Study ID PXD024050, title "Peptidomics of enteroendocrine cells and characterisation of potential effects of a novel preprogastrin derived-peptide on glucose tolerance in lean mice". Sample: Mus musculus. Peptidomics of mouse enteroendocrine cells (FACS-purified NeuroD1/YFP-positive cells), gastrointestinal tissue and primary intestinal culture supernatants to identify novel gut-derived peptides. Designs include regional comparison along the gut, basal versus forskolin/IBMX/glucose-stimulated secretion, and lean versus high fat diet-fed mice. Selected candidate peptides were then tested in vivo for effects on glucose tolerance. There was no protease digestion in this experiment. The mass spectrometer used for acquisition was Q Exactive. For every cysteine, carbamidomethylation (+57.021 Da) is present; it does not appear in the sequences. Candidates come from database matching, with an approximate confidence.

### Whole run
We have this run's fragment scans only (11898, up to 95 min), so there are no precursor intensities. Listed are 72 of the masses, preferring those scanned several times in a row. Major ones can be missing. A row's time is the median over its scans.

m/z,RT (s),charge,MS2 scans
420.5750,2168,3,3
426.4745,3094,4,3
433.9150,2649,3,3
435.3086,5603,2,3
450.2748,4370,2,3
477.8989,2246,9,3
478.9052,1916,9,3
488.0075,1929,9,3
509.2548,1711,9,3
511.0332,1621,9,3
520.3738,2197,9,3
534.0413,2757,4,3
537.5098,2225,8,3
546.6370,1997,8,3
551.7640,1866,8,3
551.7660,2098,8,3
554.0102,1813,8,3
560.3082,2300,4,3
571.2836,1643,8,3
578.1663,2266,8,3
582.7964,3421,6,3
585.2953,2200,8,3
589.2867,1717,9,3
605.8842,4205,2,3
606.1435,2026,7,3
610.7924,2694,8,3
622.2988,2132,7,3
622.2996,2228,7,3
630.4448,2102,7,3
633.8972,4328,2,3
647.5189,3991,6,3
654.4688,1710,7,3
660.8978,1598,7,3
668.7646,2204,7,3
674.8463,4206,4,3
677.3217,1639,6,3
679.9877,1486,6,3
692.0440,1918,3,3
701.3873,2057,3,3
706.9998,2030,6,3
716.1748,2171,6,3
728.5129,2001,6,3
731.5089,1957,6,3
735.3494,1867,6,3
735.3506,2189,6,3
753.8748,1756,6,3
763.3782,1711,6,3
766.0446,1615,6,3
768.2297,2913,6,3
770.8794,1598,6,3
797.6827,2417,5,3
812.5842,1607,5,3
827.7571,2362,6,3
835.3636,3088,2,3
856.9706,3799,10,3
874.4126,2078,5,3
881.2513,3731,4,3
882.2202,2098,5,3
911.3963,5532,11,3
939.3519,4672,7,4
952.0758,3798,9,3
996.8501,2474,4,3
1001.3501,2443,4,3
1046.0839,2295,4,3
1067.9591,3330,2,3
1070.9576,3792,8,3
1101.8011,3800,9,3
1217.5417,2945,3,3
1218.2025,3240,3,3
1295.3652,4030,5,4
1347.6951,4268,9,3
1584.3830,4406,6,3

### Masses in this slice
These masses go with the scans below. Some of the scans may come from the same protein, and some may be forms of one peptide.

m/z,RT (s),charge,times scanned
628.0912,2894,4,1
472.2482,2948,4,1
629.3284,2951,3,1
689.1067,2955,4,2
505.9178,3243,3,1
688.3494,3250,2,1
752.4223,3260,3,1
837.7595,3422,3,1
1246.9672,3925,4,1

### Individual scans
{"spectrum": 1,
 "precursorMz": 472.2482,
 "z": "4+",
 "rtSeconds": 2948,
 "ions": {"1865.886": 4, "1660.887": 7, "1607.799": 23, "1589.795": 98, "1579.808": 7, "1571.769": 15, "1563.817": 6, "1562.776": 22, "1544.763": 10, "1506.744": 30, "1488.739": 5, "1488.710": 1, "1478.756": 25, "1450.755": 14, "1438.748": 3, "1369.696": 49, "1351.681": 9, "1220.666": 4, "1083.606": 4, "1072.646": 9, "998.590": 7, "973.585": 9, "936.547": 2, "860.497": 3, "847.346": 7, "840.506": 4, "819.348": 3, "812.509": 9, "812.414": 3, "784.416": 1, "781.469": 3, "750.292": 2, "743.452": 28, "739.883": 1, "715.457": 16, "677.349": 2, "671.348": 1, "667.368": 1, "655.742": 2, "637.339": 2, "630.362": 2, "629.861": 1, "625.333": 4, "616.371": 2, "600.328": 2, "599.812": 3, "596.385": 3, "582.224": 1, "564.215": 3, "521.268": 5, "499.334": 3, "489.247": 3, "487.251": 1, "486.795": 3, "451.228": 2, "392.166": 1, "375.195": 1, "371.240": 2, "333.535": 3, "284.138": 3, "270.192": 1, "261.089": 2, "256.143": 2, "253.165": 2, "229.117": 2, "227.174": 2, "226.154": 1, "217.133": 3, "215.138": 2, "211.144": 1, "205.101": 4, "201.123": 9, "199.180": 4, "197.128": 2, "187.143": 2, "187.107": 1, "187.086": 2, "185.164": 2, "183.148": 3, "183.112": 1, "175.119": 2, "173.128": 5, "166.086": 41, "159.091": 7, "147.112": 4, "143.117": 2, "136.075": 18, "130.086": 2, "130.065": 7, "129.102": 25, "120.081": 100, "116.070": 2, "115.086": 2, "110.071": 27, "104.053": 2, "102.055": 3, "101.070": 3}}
Ranking:
1. IRTKPFPWGDGNHTLF - very strong
Labelled peaks: 166.086 = y1+, 270.192 = b2+, 371.240 = b3+, 499.334 = b4+, 596.385 = b5+, 743.452 = b6+, 840.506 = b7+, 1083.606 = b9+, 1369.696 = b12+, 1506.744 = b13+, 1607.799 = b14+, 253.165 = b2-NH3+, 1351.681 = b12-H2O+, 1488.739 = b13-H2O+, 1589.795 = b14-H2O+, 715.457 = a6+, 812.509 = a7+, 1478.756 = a13+, 1579.808 = a14+, 187.143 = int TL-CO, 197.128 = int TL-H2O, 215.138 = int TL, 226.154 = int KP, 256.143 = int PW-CO, 284.138 = int PW, 110.071 = immonium H, 120.081 = immonium F, 159.091 = immonium W

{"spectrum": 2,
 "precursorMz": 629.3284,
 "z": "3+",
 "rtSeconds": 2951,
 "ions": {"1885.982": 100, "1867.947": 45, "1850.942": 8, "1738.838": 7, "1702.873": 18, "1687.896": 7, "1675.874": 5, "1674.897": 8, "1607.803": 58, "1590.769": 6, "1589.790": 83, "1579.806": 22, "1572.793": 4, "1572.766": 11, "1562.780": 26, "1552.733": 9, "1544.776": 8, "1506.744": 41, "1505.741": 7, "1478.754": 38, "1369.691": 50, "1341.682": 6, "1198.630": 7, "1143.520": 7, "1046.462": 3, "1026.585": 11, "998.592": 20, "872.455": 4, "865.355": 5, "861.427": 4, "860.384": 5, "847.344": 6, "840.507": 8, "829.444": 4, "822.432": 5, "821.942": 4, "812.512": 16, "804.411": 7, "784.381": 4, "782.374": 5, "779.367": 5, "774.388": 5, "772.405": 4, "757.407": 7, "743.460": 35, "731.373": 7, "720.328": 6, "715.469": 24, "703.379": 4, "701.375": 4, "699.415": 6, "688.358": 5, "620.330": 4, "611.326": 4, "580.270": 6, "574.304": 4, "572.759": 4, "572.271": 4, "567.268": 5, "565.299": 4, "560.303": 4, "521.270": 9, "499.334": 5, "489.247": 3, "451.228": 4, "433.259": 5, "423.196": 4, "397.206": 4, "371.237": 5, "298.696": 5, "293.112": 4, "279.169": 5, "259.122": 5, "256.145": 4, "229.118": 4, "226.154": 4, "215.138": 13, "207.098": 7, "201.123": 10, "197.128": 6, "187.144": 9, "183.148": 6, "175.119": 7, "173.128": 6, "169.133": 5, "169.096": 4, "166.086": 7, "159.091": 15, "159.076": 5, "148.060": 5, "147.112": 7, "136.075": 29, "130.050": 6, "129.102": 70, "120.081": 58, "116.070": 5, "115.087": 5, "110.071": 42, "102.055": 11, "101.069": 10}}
Same neutral mass as scan 1, in a different charge state and at about the same time. Shared peaks include scan 1's b3+, b4+, b6+, b7+, b12+, b13+, b14+ and y1+.
Ranking:
1. IRTKPFPWGDGNHTLF - very strong
Labelled peaks: 166.086 = y1+, 279.169 = y2+, 860.384 = y8+, 1046.462 = y9+, 1143.520 = y10+, 371.237 = b3+, 499.334 = b4+, 298.696 = b5++, 743.460 = b6+, 840.507 = b7+, 1026.585 = b8+, 1198.630 = b10+, 1369.691 = b12+, 1506.744 = b13+, 1607.803 = b14+, 804.411 = b14++, 1589.790 = b14-H2O+, 1590.769 = b14-NH3+, 1702.873 = b15-H2O+, 812.512 = a7+, 998.592 = a8+, 1478.754 = a13+, 1579.806 = a14+, 110.071 = immonium H, 120.081 = immonium F, 159.091 = immonium W

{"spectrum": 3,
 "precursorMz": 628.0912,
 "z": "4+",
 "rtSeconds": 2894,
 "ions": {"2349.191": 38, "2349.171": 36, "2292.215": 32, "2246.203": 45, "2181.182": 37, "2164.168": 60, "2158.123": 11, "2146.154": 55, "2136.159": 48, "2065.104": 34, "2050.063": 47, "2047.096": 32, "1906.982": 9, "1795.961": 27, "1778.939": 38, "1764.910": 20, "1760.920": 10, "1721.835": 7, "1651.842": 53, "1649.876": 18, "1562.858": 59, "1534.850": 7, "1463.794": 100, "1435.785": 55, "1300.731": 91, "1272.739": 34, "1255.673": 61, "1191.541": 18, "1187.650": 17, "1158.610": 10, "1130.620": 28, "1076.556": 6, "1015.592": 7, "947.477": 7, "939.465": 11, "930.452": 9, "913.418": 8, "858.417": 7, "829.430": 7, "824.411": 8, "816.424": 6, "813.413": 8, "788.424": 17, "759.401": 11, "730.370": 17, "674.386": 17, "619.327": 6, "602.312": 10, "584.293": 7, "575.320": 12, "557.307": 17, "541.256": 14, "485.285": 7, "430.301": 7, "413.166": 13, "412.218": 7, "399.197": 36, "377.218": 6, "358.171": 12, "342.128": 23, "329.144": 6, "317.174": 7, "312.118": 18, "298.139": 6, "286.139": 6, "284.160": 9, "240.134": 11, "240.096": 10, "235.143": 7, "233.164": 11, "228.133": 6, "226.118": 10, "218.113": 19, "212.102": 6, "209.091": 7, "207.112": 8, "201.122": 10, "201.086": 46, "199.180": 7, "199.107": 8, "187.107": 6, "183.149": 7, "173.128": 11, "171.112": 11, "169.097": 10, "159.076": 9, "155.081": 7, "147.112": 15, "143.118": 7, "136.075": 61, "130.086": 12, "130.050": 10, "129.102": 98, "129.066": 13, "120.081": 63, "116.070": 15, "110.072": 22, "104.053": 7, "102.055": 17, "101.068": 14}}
Ranking:
1. NKDIRKFLDGIYVSEKGTVQQA - very strong
Labelled peaks: 218.113 = y2+, 947.477 = y9+, 358.171 = b3+, 1015.592 = b8+, 1130.620 = b9+, 1187.650 = b10+, 1300.731 = b11+, 1463.794 = b12+, 1562.858 = b13+, 1778.939 = b15+, 2065.104 = b18+, 2164.168 = b19+, 2292.215 = b20+, 201.086 = y2-NH3+, 329.144 = y3-NH3+, 930.452 = y9-NH3+, 226.118 = b2-NH3+, 557.307 = b9-NH3++, 1760.920 = b15-H2O+, 2047.096 = b18-H2O+, 2146.154 = b19-H2O+, 1272.739 = a11+, 2136.159 = a19+, 286.139 = int LDG, 102.055 = immonium E, 120.081 = immonium F, 136.075 = immonium Y

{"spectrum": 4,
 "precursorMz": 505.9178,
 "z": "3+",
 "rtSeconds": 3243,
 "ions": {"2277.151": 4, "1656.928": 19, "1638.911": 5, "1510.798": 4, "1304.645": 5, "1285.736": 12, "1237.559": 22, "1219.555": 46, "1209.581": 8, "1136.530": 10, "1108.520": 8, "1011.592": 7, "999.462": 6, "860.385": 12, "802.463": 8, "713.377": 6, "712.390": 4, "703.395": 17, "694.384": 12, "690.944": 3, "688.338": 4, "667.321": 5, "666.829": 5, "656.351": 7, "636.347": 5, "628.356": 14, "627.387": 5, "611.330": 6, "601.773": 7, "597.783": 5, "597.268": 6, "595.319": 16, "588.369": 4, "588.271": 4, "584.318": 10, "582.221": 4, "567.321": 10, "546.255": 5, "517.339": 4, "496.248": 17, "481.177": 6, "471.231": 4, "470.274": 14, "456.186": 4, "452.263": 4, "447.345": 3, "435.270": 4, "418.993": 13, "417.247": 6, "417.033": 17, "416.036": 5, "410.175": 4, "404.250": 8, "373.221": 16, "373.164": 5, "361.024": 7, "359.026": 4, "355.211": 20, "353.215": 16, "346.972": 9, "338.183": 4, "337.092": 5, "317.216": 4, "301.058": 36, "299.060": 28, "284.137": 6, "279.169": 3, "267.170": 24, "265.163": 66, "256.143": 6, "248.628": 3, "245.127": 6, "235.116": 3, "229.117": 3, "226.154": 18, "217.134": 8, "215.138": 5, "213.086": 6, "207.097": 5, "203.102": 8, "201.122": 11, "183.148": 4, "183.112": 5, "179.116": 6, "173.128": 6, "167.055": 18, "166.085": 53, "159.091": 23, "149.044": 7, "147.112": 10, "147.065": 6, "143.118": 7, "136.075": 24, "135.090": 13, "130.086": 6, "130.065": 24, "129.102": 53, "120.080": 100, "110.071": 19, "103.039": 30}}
Relative to scan 2, this peptide measures about 370.23 Da lighter. The peaks in common include scan 2's y1+, y2+ and y8+. Shifted by that mass: that scan's b6+ to 373.221 (b3+ here), b7+ to 470.274 (b4+ here), b8+ to 656.351 (b5+ here), b12+ to 999.462 (b9+ here), b13+ to 1136.530 (b10+ here).
Ranking:
1. KPFPWGDGNHTLF - very strong
Labelled peaks: 166.085 = y1+, 279.169 = y2+, 688.338 = y6+, 860.385 = y8+, 226.154 = b2+, 373.221 = b3+, 470.274 = b4+, 656.351 = b5+, 713.377 = b6+, 999.462 = b9+, 1136.530 = b10+, 1237.559 = b11+, 355.211 = b3-H2O+, 452.263 = b4-H2O+, 1219.555 = b11-H2O+, 666.829 = b12-H2O++, 667.321 = b12-NH3++, 628.356 = a5+, 1108.520 = a10+, 1209.581 = a11+, 410.175 = int GNHT, 456.186 = int PWGD, 110.071 = immonium H, 120.080 = immonium F, 159.091 = immonium W

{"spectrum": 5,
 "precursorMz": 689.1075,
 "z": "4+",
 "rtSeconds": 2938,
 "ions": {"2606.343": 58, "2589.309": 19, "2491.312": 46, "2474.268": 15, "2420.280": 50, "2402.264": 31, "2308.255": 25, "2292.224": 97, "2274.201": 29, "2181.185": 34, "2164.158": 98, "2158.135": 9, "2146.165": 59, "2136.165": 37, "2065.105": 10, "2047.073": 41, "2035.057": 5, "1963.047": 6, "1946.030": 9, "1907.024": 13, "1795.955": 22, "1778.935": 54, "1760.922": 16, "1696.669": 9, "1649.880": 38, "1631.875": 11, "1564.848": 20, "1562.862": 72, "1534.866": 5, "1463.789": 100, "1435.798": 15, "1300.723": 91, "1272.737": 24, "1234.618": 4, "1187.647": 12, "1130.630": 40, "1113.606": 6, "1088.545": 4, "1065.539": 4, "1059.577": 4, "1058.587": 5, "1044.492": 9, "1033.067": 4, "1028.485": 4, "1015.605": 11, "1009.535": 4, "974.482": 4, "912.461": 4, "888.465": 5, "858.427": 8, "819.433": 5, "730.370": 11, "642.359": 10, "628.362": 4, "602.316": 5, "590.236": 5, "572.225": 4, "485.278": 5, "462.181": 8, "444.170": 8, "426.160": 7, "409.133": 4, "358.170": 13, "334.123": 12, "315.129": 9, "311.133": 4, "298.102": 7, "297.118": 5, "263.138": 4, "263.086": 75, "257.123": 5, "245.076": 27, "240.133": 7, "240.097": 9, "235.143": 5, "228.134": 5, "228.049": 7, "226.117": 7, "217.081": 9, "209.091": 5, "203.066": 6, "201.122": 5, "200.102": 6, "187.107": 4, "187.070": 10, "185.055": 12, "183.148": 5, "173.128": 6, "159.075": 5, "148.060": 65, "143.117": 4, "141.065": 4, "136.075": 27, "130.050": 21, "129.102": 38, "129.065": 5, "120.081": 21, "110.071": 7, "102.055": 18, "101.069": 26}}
Relative to scan 3, this peptide measures about 244.07 Da heavier. Recurring here: scan 3's b10+, b11+, b12+, b13+, b15+, b18+, b19+ and b20+. Shifted by that mass: scan 3's y2+ to 462.181 (y4+ here).
Ranking:
1. NKDIRKFLDGIYVSEKGTVQQADE - very strong
Labelled peaks: 148.060 = y1+, 263.086 = y2+, 334.123 = y3+, 462.181 = y4+, 590.236 = y5+, 358.170 = b3+, 1015.605 = b8+, 1130.630 = b9+, 1187.647 = b10+, 1300.723 = b11+, 1463.789 = b12+, 1562.862 = b13+, 1649.880 = b14+, 1778.935 = b15+, 1907.024 = b16+, 2065.105 = b18+, 2164.158 = b19+, 2292.224 = b20+, 2420.280 = b21+, 2491.312 = b22+, 2606.343 = b23+, 130.050 = y1-H2O+, 245.076 = y2-H2O+, 444.170 = y4-H2O+, 572.225 = y5-H2O+, 226.117 = b2-NH3+, 1113.606 = b9-NH3+, 642.359 = b11-NH3++, 1631.875 = b14-H2O+, 1760.922 = b15-H2O+, 1946.030 = b17-H2O+, 2047.073 = b18-H2O+, 2146.165 = b19-H2O+, 2274.201 = b20-H2O+, 2402.264 = b21-H2O+, 2474.268 = b22-NH3+, 2589.309 = b23-NH3+, 1272.737 = a11+, 1435.798 = a12+, 1534.866 = a13+, 2136.165 = a19+, 141.065 = int GT-H2O, 159.075 = int GT, 173.128 = int TV-CO, 187.070 = int AD, 187.107 = int VS, 200.102 = int QA, 201.122 = int TV, 217.081 = int SE, 228.134 = int VQ, 235.143 = int YV-CO, 257.123 = int QQ, 263.138 = int YV, 315.129 = int QAD, 101.069 = immonium Q, 102.055 = immonium E, 120.081 = immonium F, 136.075 = immonium Y

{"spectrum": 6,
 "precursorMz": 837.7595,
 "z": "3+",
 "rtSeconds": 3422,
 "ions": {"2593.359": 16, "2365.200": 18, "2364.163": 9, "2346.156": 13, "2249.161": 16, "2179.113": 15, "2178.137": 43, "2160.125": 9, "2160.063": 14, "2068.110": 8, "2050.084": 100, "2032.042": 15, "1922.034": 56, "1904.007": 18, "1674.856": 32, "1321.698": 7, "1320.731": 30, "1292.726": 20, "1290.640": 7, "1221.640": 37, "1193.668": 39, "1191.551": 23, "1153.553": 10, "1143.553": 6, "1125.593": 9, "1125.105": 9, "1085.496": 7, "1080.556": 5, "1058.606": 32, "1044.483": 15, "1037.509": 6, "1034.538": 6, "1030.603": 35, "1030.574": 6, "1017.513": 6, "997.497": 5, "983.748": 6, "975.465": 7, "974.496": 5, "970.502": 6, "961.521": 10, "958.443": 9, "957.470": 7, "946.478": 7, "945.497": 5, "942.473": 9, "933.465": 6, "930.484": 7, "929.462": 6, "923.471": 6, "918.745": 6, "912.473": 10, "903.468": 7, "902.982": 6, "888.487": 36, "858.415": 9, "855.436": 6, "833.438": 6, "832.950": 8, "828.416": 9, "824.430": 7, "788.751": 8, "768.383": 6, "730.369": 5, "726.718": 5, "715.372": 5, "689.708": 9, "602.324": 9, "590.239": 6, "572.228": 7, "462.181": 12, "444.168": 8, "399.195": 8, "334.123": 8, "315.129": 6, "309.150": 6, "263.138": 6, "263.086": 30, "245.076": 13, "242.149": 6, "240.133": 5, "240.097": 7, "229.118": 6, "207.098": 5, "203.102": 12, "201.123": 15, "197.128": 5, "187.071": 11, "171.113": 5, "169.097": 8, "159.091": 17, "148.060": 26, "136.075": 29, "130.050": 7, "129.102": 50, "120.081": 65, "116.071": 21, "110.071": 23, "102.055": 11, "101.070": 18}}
Against scan 5, the neutral mass is about 242.14 Da lighter. Recurring here: that scan's y1+, y2+, y3+, y4+ and y5+. Moved by the same mass: scan 5's b9+ to 888.487 (b7+ here), b10+ to 945.497 (b8+ here), b12+ to 1221.640 (b10+ here), b13+ to 1320.731 (b11+ here), b19+ to 1922.034 (b17+ here).
Ranking:
1. DIRKFLDGIYVSEKGTVQQADE - very strong
Labelled peaks: 148.060 = y1+, 263.086 = y2+, 334.123 = y3+, 462.181 = y4+, 590.239 = y5+, 975.465 = y9+, 1191.551 = y11+, 229.118 = b2+, 888.487 = b7+, 945.497 = b8+, 1058.606 = b9+, 1221.640 = b10+, 1320.731 = b11+, 832.950 = b14++, 1922.034 = b17+, 961.521 = b17++, 2050.084 = b18+, 2178.137 = b19+, 2249.161 = b20+, 1125.105 = b20++, 130.050 = y1-H2O+, 245.076 = y2-H2O+, 444.168 = y4-H2O+, 572.228 = y5-H2O+, 957.470 = y9-H2O+, 958.443 = y9-NH3+, 602.324 = b10-H2O++, 824.430 = b14-NH3++, 902.982 = b16-H2O++, 903.468 = b16-NH3++, 1904.007 = b17-H2O+, 2160.125 = b19-H2O+, 1080.556 = b19-H2O++, 201.123 = a2+, 1030.603 = a9+, 1193.668 = a10+, 1292.726 = a11+, 171.113 = int GI, 187.071 = int AD, 263.138 = int YV, 315.129 = int QAD, 101.070 = immonium Q, 102.055 = immonium E, 120.081 = immonium F, 136.075 = immonium Y

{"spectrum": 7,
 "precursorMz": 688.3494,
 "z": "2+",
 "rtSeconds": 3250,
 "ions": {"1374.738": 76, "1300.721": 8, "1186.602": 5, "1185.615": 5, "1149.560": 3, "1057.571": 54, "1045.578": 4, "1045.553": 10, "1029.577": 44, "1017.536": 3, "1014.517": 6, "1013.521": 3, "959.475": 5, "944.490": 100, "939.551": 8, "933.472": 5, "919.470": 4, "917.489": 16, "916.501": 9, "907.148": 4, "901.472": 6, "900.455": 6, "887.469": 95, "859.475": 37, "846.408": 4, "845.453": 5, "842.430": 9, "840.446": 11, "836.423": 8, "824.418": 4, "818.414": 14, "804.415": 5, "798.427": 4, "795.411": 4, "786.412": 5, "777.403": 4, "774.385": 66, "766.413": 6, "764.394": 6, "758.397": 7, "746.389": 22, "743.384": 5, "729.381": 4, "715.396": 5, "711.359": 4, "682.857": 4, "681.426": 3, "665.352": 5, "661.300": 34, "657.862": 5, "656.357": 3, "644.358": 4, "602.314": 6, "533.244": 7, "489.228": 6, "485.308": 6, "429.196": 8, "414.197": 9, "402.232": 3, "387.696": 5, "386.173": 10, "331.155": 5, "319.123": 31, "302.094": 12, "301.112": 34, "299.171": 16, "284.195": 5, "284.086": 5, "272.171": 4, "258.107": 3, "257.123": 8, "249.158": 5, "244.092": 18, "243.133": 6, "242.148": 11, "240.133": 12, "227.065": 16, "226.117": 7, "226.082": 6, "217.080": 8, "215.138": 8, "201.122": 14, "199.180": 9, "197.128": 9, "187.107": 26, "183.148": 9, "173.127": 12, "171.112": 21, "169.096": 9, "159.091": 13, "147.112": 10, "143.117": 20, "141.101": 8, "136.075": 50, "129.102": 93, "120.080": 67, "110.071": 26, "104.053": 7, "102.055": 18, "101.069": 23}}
Ranking:
1. RNDFQLIGIQDG - very strong
Labelled peaks: 319.123 = y3+, 489.228 = y5+, 602.314 = y6+, 715.396 = y7+, 386.173 = b3+, 533.244 = b4+, 661.300 = b5+, 774.385 = b6+, 387.696 = b6++, 887.469 = b7+, 944.490 = b8+, 1057.571 = b9+, 301.112 = y3-H2O+, 302.094 = y3-NH3+, 414.197 = y4-H2O+, 746.389 = a6+, 859.475 = a7+, 916.501 = a8+, 1029.577 = a9+, 284.195 = int LIG, 299.171 = int GIQ, 120.080 = immonium F

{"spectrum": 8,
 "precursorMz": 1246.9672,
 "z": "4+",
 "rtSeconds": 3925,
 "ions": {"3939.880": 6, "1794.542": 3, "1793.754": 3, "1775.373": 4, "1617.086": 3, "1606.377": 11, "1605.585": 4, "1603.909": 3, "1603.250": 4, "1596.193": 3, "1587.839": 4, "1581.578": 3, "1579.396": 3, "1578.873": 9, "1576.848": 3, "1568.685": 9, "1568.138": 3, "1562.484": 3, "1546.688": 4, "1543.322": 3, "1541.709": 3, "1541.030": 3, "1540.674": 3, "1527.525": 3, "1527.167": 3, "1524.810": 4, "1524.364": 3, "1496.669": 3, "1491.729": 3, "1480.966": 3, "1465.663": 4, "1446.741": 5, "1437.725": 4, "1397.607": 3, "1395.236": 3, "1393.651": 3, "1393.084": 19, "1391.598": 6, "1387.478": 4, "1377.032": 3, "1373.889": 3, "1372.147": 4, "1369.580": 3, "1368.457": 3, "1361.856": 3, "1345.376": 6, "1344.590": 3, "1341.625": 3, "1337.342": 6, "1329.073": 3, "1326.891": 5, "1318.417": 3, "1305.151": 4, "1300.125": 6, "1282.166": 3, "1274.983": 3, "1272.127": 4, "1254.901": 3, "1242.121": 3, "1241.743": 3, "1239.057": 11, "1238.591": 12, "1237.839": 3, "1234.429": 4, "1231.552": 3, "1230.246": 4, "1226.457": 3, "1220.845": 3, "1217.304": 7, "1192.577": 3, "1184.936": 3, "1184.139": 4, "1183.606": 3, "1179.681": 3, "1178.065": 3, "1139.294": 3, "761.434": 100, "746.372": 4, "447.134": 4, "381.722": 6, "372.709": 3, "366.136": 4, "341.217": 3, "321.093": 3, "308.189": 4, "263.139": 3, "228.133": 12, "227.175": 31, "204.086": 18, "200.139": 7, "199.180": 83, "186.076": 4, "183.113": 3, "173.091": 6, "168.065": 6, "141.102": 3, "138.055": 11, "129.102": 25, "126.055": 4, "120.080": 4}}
Ranking: unknown

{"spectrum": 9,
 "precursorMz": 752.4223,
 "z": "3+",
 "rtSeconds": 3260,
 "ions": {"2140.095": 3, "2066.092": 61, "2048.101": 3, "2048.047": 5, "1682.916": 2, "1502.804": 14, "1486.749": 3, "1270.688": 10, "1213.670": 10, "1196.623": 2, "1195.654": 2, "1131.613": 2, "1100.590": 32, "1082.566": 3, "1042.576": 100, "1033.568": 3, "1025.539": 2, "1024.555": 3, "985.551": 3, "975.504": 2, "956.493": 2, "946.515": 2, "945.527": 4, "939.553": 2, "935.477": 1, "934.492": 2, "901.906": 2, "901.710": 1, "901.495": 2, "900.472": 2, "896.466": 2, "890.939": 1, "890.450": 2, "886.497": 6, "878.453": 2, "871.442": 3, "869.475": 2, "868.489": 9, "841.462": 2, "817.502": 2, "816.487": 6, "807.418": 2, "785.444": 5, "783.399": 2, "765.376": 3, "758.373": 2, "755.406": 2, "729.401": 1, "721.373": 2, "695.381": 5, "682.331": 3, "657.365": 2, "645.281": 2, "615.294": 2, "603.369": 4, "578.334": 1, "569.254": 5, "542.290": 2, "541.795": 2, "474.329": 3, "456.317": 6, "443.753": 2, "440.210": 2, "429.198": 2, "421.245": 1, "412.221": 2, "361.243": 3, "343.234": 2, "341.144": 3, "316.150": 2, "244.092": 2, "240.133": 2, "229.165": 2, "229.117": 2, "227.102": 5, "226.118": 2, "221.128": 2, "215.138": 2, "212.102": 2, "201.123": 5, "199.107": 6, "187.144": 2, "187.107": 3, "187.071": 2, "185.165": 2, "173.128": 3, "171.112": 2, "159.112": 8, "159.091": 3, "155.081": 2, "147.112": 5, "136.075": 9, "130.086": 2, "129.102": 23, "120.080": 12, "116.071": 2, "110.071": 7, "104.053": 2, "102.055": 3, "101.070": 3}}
Ranking:
1. KTILSNQTVDIPENVEITLK - very strong
Labelled peaks: 147.112 = y1+, 361.243 = y3+, 474.329 = y4+, 603.369 = y5+, 816.487 = y7+, 945.527 = y8+, 1042.576 = y9+, 578.334 = y10++, 1270.688 = y11+, 900.472 = y16++, 343.234 = b3+, 456.317 = b4+, 785.444 = b7+, 886.497 = b8+, 443.753 = b8++, 1100.590 = b10+, 1213.670 = b11+, 129.102 = y1-H2O+, 130.086 = y1-NH3+, 1024.555 = y9-H2O+, 1025.539 = y9-NH3+, 868.489 = b8-H2O+, 869.475 = b8-NH3+, 541.795 = b10-H2O++, 542.290 = b10-NH3++, 1195.654 = b11-H2O+, 173.128 = int LS-CO, 187.144 = int TI-CO, 199.107 = int PE-CO, 201.123 = int LS, 215.138 = int TI, 227.102 = int PE, 229.117 = int DI, 244.092 = int EN, 316.150 = int TVD, 341.144 = int PEN, 440.210 = int PENV, 569.254 = int PENVE, 101.070 = immonium Q, 102.055 = immonium E

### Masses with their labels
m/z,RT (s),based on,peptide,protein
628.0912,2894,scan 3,NKDIRKFLDGIYVSEKGTVQQA,Rpl9
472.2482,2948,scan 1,IRTKPFPWGDGNHTLF,Cox6a1
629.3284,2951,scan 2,IRTKPFPWGDGNHTLF,Cox6a1
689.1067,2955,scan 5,NKDIRKFLDGIYVSEKGTVQQADE,Rpl9
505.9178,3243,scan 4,KPFPWGDGNHTLF,Cox6a1
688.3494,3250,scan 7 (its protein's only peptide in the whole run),RNDFQLIGIQDG,Eif5a (rests on one peptide)
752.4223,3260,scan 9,KTILSNQTVDIPENVEITLK,Rpl9
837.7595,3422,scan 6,DIRKFLDGIYVSEKGTVQQADE,Rpl9
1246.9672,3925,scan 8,no label,-

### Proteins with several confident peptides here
- Scans 1, 2 and 4: 2 peptides of Cytochrome c oxidase subunit 6A1, mitochondrial (Cox6a1, P43024). These scans cover residues 81-96 of its 111 residues.
- Scans 3, 5, 6 and 9: 4 peptides of Large ribosomal subunit protein uL6 (Rpl9, P51410). These scans cover residues 2-21 and 169-192 of its 192 residues.